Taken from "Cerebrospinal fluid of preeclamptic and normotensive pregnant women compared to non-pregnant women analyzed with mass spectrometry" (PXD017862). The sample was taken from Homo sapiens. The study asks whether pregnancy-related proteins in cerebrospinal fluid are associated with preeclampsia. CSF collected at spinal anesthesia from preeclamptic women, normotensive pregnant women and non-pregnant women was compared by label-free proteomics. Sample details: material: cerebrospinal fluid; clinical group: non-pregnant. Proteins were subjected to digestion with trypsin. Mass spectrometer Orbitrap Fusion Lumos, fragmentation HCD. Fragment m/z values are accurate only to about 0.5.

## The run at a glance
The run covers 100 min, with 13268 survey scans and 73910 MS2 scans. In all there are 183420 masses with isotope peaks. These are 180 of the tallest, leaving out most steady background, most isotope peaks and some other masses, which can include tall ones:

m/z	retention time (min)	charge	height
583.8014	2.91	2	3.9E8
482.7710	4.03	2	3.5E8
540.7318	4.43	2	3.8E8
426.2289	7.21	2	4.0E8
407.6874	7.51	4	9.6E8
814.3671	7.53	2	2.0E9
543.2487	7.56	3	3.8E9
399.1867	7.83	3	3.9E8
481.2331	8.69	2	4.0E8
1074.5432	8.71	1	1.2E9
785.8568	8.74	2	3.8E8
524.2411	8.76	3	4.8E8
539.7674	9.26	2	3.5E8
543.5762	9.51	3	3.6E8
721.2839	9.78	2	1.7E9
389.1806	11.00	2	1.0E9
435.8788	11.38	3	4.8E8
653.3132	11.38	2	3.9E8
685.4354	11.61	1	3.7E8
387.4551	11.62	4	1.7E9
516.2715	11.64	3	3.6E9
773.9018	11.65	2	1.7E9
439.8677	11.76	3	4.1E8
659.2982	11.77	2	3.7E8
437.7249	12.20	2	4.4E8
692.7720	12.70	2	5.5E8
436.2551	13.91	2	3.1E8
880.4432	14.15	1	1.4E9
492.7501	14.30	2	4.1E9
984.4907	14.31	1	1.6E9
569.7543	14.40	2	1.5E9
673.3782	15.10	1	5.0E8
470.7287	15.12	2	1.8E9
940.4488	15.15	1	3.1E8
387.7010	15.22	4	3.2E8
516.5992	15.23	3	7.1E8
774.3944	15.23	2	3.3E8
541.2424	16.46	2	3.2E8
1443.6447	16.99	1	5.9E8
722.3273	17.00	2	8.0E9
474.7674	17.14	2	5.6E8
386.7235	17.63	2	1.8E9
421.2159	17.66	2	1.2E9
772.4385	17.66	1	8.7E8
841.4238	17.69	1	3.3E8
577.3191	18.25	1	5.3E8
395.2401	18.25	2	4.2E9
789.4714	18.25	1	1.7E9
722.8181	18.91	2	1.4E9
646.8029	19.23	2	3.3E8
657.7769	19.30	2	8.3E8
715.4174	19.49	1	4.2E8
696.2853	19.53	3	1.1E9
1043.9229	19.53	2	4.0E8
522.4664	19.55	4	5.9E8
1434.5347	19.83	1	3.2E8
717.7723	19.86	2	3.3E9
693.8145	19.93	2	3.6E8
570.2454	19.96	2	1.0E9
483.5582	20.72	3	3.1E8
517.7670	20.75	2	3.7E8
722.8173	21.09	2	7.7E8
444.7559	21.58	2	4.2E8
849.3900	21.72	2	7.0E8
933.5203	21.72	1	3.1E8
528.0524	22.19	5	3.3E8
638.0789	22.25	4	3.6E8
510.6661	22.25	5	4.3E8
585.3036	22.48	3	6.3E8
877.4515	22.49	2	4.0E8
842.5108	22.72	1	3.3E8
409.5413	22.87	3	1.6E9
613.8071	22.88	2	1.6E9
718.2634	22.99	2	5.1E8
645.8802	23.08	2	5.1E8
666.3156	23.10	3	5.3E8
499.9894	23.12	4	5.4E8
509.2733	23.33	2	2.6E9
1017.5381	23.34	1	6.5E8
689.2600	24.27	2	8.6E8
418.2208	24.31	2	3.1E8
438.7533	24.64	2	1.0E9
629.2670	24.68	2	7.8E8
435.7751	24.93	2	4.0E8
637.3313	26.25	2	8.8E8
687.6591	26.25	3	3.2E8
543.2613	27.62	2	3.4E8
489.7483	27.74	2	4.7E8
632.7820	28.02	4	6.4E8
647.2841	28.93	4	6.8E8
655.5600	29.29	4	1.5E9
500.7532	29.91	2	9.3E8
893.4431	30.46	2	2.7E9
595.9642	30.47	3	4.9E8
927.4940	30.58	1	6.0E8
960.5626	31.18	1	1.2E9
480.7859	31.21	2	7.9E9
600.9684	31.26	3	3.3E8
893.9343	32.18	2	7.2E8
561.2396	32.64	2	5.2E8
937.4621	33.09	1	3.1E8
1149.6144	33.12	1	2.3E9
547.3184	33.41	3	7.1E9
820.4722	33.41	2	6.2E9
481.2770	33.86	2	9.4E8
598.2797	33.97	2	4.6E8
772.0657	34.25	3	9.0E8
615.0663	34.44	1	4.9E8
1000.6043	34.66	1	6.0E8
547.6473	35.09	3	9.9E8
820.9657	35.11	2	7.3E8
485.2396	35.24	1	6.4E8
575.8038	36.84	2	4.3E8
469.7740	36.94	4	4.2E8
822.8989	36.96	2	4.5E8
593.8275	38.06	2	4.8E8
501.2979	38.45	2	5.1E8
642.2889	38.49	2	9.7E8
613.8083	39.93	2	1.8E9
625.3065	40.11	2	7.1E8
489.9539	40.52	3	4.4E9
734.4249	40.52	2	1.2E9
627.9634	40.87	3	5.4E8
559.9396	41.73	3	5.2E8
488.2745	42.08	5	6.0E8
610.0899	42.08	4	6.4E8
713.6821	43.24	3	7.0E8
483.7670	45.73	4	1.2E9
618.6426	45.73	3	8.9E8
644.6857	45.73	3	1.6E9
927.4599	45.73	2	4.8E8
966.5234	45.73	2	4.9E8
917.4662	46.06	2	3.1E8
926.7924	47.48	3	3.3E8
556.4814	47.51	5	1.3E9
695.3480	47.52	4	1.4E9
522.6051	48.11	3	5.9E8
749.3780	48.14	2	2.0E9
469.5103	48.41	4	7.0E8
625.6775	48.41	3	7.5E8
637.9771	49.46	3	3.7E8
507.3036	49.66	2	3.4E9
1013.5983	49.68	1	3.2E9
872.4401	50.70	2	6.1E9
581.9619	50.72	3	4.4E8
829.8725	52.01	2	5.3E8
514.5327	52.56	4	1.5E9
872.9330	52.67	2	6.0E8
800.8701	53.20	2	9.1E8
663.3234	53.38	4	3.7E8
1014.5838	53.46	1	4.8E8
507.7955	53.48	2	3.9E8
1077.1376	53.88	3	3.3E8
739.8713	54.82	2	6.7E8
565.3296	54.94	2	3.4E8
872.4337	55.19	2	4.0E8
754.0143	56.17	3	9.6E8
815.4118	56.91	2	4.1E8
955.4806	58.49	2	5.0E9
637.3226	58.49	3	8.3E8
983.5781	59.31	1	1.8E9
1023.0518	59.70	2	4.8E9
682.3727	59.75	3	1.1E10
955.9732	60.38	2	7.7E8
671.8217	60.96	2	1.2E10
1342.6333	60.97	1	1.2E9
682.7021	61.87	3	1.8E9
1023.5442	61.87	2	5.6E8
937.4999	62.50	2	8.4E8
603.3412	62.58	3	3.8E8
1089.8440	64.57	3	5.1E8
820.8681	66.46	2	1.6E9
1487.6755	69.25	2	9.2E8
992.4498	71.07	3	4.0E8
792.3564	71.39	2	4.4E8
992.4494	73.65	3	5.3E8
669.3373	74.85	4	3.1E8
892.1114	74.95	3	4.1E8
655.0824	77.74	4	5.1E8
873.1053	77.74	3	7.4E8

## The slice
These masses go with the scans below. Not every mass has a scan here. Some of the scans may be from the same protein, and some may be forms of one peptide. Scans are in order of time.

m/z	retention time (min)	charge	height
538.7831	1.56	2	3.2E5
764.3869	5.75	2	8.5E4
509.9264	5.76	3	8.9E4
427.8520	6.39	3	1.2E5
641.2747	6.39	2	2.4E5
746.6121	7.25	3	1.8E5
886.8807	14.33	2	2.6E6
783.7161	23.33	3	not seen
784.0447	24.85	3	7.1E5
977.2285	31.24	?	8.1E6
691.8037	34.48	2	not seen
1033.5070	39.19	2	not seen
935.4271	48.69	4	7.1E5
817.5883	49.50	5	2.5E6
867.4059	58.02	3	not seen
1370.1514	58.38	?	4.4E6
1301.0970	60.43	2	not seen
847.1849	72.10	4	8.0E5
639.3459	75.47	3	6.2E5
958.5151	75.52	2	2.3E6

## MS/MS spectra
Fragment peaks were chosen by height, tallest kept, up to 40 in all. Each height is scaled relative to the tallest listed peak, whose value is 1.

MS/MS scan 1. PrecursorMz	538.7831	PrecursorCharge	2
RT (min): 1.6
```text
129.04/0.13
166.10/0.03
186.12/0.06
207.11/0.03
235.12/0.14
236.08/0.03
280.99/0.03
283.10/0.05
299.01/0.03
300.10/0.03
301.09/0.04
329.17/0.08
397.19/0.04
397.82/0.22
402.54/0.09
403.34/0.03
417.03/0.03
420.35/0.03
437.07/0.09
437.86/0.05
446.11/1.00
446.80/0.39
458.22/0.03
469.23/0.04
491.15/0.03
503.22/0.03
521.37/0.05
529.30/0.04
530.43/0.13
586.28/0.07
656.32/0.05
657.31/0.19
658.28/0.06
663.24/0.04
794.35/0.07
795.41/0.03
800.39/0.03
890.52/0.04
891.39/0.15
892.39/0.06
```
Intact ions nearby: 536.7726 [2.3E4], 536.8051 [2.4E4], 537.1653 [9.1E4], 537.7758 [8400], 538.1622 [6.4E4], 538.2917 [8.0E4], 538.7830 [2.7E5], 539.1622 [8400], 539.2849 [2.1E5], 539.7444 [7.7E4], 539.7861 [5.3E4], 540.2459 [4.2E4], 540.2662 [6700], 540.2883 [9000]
Annotated peaks:
- y3, 329.17
- y4, 458.22
- y5, 586.28
- y6, 657.31
- y7, 794.35
- y7^2+, 397.82
- y8, 891.39
- y8^2+, 446.11
- b2, 186.12
- b3, 283.10
- b4, 420.35
- b5, 491.15
- y6 13C, 658.28
- y7 13C, 795.41
- y8 13C, 892.39
Candidates: {"GKPHAQQ(deam)PGR": "90%", "GKPHAQ(deam)QPGR": "5%"}

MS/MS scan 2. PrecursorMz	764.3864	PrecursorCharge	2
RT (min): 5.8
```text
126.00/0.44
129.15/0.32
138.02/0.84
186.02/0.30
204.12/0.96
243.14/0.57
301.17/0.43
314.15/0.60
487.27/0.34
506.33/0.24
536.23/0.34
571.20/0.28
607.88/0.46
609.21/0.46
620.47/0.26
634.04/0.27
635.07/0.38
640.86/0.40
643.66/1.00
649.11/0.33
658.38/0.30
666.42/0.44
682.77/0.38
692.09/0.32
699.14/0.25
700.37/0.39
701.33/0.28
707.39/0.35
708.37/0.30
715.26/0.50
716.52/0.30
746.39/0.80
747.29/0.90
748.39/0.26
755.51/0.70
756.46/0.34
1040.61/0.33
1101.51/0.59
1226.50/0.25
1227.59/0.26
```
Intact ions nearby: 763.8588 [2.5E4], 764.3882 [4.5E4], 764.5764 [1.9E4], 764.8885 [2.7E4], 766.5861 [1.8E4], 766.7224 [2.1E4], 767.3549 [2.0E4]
Annotated peaks:
- y4, 506.33
- y5, 635.07
- y9, 1101.51
- y10^2+, 607.88
- y11^2+, 643.66
- b2, 243.14
- b3, 314.15
- y1-18, 129.15
- y12-18^2+, 699.14
- precursor-18^2+, 755.51
Candidates: {"LEAISNHKETEEK": "99%"}

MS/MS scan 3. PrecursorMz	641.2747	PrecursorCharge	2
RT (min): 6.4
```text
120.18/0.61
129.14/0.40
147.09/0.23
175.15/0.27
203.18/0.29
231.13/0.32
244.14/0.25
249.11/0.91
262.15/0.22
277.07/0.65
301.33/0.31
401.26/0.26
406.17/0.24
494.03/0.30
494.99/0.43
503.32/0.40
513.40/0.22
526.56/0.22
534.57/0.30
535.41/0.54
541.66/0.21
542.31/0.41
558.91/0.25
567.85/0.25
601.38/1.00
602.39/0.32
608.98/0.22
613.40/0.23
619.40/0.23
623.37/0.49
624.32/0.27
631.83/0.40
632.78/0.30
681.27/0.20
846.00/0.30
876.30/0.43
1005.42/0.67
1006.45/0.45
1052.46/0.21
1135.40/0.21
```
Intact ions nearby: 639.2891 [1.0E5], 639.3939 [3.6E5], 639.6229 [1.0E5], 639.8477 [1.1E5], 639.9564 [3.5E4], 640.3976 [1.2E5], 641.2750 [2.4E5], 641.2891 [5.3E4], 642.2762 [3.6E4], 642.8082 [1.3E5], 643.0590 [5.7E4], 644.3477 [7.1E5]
Annotated peaks:
- y1, 147.09
- y2, 262.15
- y5, 601.38
- y5^2+, 301.33
- y7, 876.30
- y8, 1005.42
- y8^2+, 503.32
- y9^2+, 567.85
- b2, 277.07
- b3, 406.17
- b5, 681.27
- b9, 1135.40
- y1-18, 129.14
- y2-18, 244.14
- y9-18^2+, 558.91
- a2, 249.11
- precursor-18^2+, 631.83
- y5 13C, 602.39
- y8 13C, 1006.45
Candidates: {"FEEC(cam)DPNKDK": "99%"}

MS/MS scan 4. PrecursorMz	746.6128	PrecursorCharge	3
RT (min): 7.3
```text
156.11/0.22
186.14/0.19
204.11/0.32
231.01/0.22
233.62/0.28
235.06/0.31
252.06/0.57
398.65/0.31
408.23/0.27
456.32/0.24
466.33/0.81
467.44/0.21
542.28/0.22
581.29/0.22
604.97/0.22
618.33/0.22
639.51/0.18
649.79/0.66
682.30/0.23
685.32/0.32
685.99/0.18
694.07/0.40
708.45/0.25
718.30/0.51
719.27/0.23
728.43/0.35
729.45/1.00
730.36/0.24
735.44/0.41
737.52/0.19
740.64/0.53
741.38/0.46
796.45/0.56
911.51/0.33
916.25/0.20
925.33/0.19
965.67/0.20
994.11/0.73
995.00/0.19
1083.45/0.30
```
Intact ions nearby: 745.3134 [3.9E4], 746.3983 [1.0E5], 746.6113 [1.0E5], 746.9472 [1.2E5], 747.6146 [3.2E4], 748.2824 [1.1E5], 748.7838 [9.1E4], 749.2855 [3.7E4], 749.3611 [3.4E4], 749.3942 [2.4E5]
Annotated peaks:
- y1, 156.11
- y4, 466.33
- y4^2+, 233.62
- y5, 581.29
- y6, 682.30
- y8, 796.45
- y8^2+, 398.65
- y9, 911.51
- y9^2+, 456.32
- y11, 1083.45
- y11^2+, 542.28
- y18^2+, 916.25
- y19^2+, 965.67
- y20^2+, 994.11
- b2, 252.06
- b4, 408.23
- b9, 925.33
- b2-17, 235.06
- precursor-18^3+, 740.64
- y4 13C, 467.44
Candidates: {"NHGVDDDGDDDGDDGGTDGPRH": "99%"}

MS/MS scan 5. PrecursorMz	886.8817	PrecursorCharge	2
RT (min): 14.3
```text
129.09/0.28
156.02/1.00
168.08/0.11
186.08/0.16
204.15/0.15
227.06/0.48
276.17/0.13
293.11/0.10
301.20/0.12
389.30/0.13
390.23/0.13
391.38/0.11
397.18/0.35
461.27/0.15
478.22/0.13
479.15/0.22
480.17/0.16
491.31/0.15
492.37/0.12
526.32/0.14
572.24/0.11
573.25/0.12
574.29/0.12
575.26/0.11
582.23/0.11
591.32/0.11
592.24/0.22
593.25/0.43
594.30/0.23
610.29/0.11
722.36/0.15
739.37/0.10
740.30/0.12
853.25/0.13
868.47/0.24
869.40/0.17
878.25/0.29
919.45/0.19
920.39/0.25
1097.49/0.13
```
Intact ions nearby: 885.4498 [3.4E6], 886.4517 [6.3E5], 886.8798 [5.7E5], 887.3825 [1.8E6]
Annotated peaks:
- y1, 156.02
- y2, 227.06
- y4, 397.18
- y5, 526.32
- y7, 739.37
- y8, 853.25
- y10, 1097.49
- b2, 186.08
- b3, 301.20
- b4, 461.27
- b8, 920.39
- y7-17, 722.36
- b2-18, 168.08
Candidates: {"GKDC(cam)SQEDNNVEGLAH": "99%"}

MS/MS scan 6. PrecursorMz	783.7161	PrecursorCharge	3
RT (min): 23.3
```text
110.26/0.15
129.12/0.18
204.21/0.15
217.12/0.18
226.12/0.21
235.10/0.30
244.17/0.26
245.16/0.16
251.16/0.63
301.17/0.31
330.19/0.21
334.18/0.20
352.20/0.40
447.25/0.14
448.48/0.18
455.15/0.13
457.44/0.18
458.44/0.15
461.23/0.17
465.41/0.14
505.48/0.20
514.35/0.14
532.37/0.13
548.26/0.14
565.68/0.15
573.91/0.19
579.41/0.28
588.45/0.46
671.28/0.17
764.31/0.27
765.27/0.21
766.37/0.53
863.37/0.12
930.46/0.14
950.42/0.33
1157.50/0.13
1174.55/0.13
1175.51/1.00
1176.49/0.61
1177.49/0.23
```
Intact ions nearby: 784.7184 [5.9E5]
Annotated peaks:
- y2, 204.21
- y3, 301.17
- y4, 461.23
- y5, 548.26
- y7, 764.31
- y8, 863.37
- y9, 950.42
- y11, 1175.51
- y11^2+, 588.45
- b2, 235.10
- b8, 930.46
- b9^2+, 514.35
- b10, 1174.55
- y1-18, 129.12
- b2-18, 217.12
- b3-18, 330.19
- b6-17, 671.28
- y11-18 or b10-17, 1157.50
- y11 13C, 1176.49
Candidates: {"HPLKPDNQPFPQSVSESC(cam)PGK": "99%"}

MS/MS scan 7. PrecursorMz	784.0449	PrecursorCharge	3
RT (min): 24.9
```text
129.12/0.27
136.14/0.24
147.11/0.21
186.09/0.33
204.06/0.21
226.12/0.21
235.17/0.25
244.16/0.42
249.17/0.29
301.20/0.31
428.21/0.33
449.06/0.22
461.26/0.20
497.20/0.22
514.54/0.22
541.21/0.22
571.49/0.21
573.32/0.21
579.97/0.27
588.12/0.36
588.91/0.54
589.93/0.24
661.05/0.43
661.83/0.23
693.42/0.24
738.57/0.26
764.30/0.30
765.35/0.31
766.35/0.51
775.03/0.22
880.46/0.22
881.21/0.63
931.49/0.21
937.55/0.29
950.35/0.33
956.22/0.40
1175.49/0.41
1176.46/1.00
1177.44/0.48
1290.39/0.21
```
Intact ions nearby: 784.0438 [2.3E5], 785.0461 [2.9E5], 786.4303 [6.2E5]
Annotated peaks:
- y1, 147.11
- y2, 204.06
- y3, 301.20
- y4, 461.26
- y7, 764.30
- y9, 950.35
- y11, 1175.49
- y14^2+, 775.03
- y20^3+, 738.57
- b2, 235.17
- b5, 573.32
- b8, 931.49
- y1-18, 129.12
- y2-18, 186.09
- y16-18^2+, 880.46
- y11^2+ or b10^2+, 588.12
Candidates: {"HPLKPDNQ(deam)PFPQSVSESC(cam)PGK": "45%", "HPLKPDN(deam)QPFPQSVSESC(cam)PGK": "25%", "HPLKPDNQPFPQ(deam)SVSESC(cam)PGK": "10%", "HPLKPDNQPFPQSVSESC(cam)PGK with an M+1 precursor": "10%"}

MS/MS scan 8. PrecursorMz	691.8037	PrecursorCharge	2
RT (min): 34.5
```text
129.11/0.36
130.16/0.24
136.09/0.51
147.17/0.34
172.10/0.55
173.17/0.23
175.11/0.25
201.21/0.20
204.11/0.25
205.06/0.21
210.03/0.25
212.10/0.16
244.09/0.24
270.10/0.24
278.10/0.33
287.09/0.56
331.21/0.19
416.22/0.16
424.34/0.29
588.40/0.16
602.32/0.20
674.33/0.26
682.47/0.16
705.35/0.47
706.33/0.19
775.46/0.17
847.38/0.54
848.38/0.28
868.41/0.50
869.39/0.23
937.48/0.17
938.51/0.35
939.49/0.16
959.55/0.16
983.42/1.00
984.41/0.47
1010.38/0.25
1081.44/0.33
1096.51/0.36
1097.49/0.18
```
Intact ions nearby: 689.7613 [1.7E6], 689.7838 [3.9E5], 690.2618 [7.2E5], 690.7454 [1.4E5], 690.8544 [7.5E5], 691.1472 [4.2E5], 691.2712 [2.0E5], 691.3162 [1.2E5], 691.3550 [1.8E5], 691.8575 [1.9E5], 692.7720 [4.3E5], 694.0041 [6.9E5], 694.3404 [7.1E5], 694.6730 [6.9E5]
Annotated peaks:
- y1, 175.11
- y5, 602.32
- y6, 705.35
- y7, 868.41
- y8, 983.42
- y9, 1096.51
- b2, 172.10
- b3, 287.09
- b3-17, 270.10
- Y immonium, 136.09
- y6 13C, 706.33
- y7 13C, 869.39
- y8 13C, 984.41
- y9 13C, 1097.49
Candidates: {"NGDIDYCELNAR": "99%"}

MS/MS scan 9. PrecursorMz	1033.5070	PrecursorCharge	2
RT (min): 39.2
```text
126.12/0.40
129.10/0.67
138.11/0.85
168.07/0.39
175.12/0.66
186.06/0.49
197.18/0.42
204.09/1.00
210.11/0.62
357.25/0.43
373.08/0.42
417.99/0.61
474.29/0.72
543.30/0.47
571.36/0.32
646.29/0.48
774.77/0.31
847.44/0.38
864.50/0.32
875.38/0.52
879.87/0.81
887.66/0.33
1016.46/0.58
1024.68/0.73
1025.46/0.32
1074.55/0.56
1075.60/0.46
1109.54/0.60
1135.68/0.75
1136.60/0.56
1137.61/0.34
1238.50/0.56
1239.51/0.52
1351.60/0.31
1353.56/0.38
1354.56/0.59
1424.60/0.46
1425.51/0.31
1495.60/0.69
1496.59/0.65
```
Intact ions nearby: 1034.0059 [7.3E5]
Annotated peaks:
- y1, 175.12
- y4, 474.29
- y6, 646.29
- y8, 875.38
- y10, 1109.54
- y11, 1238.50
- y12, 1353.56
- y13, 1424.60
- y14, 1495.60
- b3, 357.25
- b5, 571.36
- a5, 543.30
- precursor-18^2+, 1024.68
- y11 13C, 1239.51
- y13 13C, 1425.51
- y14 13C, 1496.59
Candidates: {"KIDTIAADESFTQGDLGER": "99%"}

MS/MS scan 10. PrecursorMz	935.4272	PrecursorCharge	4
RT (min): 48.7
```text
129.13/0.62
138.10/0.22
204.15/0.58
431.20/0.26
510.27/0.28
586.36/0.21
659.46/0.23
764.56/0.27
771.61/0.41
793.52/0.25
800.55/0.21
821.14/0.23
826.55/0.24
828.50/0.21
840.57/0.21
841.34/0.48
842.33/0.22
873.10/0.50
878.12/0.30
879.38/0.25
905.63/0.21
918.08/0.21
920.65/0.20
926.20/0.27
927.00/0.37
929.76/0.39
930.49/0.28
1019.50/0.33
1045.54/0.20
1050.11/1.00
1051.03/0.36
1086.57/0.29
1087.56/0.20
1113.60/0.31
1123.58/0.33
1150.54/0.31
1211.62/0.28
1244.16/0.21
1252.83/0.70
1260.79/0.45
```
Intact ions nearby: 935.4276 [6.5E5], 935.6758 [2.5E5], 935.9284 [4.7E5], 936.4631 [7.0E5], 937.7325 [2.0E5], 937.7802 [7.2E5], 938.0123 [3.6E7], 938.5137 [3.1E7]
Annotated peaks:
- y4, 431.20
- y19^2+, 1050.11
- y22^2+, 1211.62
- y23^3+, 840.57
- y24^3+, 873.10
- b8, 841.34
- b11, 1123.58
- b13^2+, 659.46
- b15^2+, 764.56
- b16^2+, 821.14
- b26^3+, 929.76
- b18-18^2+, 926.20
- b8 13C, 842.33
Candidates: {"DHSHGPPLPQGPPPLLPMSC(cam)SSC(cam)Q(deam)HATFGTN(deam)GAQR": "65%"}

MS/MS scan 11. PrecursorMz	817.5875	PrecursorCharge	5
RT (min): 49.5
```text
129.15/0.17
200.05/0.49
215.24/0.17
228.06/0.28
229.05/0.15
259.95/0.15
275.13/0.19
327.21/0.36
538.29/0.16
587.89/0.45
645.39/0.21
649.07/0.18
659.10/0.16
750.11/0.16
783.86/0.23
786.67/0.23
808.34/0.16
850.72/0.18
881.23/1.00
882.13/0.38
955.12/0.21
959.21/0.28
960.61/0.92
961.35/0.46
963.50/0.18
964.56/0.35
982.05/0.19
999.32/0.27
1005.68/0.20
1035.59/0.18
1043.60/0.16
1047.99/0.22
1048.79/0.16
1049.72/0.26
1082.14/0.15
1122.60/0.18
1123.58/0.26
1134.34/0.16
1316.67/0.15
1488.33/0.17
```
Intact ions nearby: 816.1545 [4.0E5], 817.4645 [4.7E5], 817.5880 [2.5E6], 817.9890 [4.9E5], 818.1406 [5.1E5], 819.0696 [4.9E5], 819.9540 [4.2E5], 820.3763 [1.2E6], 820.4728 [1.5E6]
Annotated peaks:
- y9, 1122.60
- y11, 1316.67
- y11^2+, 659.10
- y13^2+, 783.86
- y15^2+, 881.23
- y17^2+, 959.21
- y25^3+, 960.61
- y29^3+, 1123.58
- b2, 228.06
- b3, 327.21
- y26-18^2+, 1488.33
- a2, 200.05
- b5-17 or y5-17, 538.29
Candidates: {"NLVIN(deam)C(cam)EVFDPQEHENINGVPPHLGHPFHWGGHER with an M+1 precursor": "20%", "NLVINC(cam)EVFDPQ(deam)EHENIN(deam)GVPPHLGHPFHWGGHER": "15%", "NLVINC(cam)EVFDPQEHEN(deam)IN(deam)GVPPHLGHPFHWGGHER": "10%", "NLVIN(deam)C(cam)EVFDPQEHENIN(deam)GVPPHLGHPFHWGGHER": "10%"}

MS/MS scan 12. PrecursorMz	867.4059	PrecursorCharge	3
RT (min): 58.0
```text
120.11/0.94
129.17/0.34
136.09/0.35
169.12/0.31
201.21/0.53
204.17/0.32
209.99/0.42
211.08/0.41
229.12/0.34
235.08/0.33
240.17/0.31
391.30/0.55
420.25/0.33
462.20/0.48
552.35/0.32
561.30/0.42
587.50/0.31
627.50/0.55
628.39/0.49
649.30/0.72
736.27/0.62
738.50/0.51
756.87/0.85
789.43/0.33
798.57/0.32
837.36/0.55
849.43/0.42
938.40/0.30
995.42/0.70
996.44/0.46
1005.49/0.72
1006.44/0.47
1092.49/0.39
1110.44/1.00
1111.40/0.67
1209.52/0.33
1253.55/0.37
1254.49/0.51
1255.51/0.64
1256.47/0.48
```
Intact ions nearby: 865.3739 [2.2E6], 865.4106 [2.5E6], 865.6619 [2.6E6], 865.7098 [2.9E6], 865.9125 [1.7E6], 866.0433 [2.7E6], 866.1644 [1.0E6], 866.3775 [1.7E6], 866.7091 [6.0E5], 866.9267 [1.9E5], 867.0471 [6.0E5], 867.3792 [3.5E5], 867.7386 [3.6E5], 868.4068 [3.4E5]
Annotated peaks:
- y4, 420.25
- y7, 649.30
- y8, 736.27
- y9, 837.36
- y10, 938.40
- y11, 995.42
- y12, 1110.44
- y13, 1209.52
- y17^2+, 798.57
- b3, 391.30
- b4, 462.20
- b5, 561.30
- b9, 1005.49
- a2, 235.08
- F immonium, 120.11
- Y immonium, 136.09
- y11 13C, 996.44
- b9 13C, 1006.44
- y12 13C, 1111.40
Candidates: {"VYQAVTDDLPAAFVDGTTSGGDSDAK": "90%"}

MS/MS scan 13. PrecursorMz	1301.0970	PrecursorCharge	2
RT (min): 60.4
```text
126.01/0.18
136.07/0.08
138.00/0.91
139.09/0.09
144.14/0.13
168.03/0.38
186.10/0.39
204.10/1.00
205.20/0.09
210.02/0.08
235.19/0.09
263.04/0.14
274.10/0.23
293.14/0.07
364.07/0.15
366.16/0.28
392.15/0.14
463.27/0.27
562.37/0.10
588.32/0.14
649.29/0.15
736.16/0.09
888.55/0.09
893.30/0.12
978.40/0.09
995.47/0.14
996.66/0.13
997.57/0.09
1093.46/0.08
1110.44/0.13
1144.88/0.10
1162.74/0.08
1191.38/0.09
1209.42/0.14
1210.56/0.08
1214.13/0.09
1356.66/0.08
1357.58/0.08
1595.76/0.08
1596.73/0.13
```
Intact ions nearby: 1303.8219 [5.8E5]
Relative to scan 12, the neutral mass is about 0.98 Da heavier. The peaks in common include scan 12's y7, y8, y11, y12 and y13.
Annotated peaks:
- y7, 649.29
- y8, 736.16
- y11, 995.47
- y12, 1110.44
- y13, 1209.42
- y14, 1356.66
- y17, 1595.76
- b2, 263.04
- b3, 392.15
- b4, 463.27
- b5, 562.37
- b8, 893.30
- y12-17, 1093.46
- y13-18, 1191.38
- a2, 235.19
- a3, 364.07
- a9 or y11-17, 978.40
- Y immonium, 136.07
- y13 13C, 1210.56
- y14 13C, 1357.58
Candidates: {"VYQ(deam)AVTDDLPAAFVDGTTSGGDSDAK": "90%"}

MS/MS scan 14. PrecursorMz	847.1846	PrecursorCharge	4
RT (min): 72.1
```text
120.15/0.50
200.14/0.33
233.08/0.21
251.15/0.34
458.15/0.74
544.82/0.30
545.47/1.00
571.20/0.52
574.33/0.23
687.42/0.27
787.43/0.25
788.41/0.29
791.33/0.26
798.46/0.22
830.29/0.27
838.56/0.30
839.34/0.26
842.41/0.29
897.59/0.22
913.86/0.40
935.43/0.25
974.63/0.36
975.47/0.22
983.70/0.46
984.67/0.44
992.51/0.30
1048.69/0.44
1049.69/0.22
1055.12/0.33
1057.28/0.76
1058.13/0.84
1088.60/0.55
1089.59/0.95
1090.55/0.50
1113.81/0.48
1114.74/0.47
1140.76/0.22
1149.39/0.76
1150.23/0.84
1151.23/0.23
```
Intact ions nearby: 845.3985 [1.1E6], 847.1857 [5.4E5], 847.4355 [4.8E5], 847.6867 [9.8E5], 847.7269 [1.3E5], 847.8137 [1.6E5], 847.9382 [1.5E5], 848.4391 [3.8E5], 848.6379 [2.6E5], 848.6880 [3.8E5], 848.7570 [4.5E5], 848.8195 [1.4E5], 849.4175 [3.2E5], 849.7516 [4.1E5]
Annotated peaks:
- y5, 574.33
- y6, 687.42
- y7, 788.41
- y8, 935.43
- y9, 992.51
- y10, 1089.59
- y10^2+, 545.47
- b2, 251.15
- b17^2+, 983.70
- b18^2+, 1057.28
- b19^2+, 1113.81
- b20^2+, 1149.39
- b2-18, 233.08
- F immonium, 120.15
- y10 13C, 1090.55
Candidates: {"LHAFDQQLDLELRPDSSFLAPGFTLQ(deam)NVGR": "45%", "LHAFDQQLDLELRPDSSFLAPGFTLQN(deam)VGR": "35%"}

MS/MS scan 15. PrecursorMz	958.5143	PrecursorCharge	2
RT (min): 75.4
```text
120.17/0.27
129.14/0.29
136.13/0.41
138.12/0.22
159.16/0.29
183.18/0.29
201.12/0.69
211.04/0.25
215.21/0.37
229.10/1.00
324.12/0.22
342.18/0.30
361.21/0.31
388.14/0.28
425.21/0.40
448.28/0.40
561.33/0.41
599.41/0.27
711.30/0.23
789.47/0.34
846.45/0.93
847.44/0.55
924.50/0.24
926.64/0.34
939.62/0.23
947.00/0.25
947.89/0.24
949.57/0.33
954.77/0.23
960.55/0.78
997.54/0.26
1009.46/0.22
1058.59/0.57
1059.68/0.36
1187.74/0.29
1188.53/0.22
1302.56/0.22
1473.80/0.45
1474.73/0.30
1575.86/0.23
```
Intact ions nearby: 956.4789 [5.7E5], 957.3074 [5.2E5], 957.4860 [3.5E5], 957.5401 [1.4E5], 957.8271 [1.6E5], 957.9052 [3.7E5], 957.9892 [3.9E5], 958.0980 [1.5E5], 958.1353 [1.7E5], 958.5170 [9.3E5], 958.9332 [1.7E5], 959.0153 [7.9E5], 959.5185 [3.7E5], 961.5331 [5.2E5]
Annotated peaks:
- y3, 361.21
- y4, 448.28
- y5, 561.33
- y7, 789.47
- y8, 846.45
- y10, 1058.59
- y11, 1187.74
- y12, 1302.56
- y14, 1473.80
- b2, 229.10
- b3, 342.18
- y1-18, 129.14
- b2-18, 211.04
- b3-18, 324.12
- b4-18, 425.21
- b7-18, 711.30
- a2, 201.12
- precursor-18^2+, 949.57
- y8 13C, 847.44
- y10 13C, 1059.68
- y14 13C, 1474.73
Candidates: {"EVLTGNDEVIGQ(deam)VLSTLK": "95%"}

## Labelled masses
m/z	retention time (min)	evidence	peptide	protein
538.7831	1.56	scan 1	GKPHAQQ(deam)PGR (site uncertain)	GPR158
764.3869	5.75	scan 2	LEAISNHKETEEK	SPARCL1
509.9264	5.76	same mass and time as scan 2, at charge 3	LEAISNHKETEEK	SPARCL1
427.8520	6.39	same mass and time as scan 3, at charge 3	FEEC(cam)DPNKDK	SPARCL1
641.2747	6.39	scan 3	FEEC(cam)DPNKDK	SPARCL1
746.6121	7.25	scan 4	NHGVDDDGDDDGDDGGTDGPRH	SPARCL1
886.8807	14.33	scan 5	GKDC(cam)SQEDNNVEGLAH	NRXN1
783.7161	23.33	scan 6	HPLKPDNQPFPQSVSESC(cam)PGK	HRG
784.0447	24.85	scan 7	HPLKPDNQ(deam)PFPQSVSESC(cam)PGK (modification uncertain)	HRG
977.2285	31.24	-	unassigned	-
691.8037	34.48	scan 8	NGDIDYCELNAR	NRXN1
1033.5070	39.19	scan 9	KIDTIAADESFTQGDLGER	EPHA7 (or a close relative)
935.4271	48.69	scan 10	DHSHGPPLPQGPPPLLPMSC(cam)SSC(cam)Q(deam)HATFGTN(deam)GAQR (uncertain)	HRG, if the peptide is right
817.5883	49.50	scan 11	NLVIN(deam)C(cam)EVFDPQEHENINGVPPHLGHPFHWGGHER with an M+1 precursor (only a guess)	HRG, if the peptide is right
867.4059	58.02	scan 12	VYQAVTDDLPAAFVDGTTSGGDSDAK	RGMB
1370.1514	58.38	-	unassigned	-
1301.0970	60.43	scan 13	VYQ(deam)AVTDDLPAAFVDGTTSGGDSDAK	RGMB
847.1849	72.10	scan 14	LHAFDQQLDLELRPDSSFLAPGFTLQ(deam)NVGR (only a guess)	ADAMTS1, if the peptide is right
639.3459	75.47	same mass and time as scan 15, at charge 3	EVLTGNDEVIGQ(deam)VLSTLK	ATP6AP1
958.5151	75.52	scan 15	EVLTGNDEVIGQ(deam)VLSTLK	ATP6AP1

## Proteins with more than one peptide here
- Scans 2, 3 and 4: 3 peptides of SPARC-like protein 1 (SPARCL1, Q14515). These scans cover residues 302-314, 334-355 and 631-640 of its 664 residues.
- Scans 5 and 8: 2 peptides of Neurexin-1 (NRXN1, Q9ULB1). These scans cover residues 252-267 and 885-896 of its 1477 residues.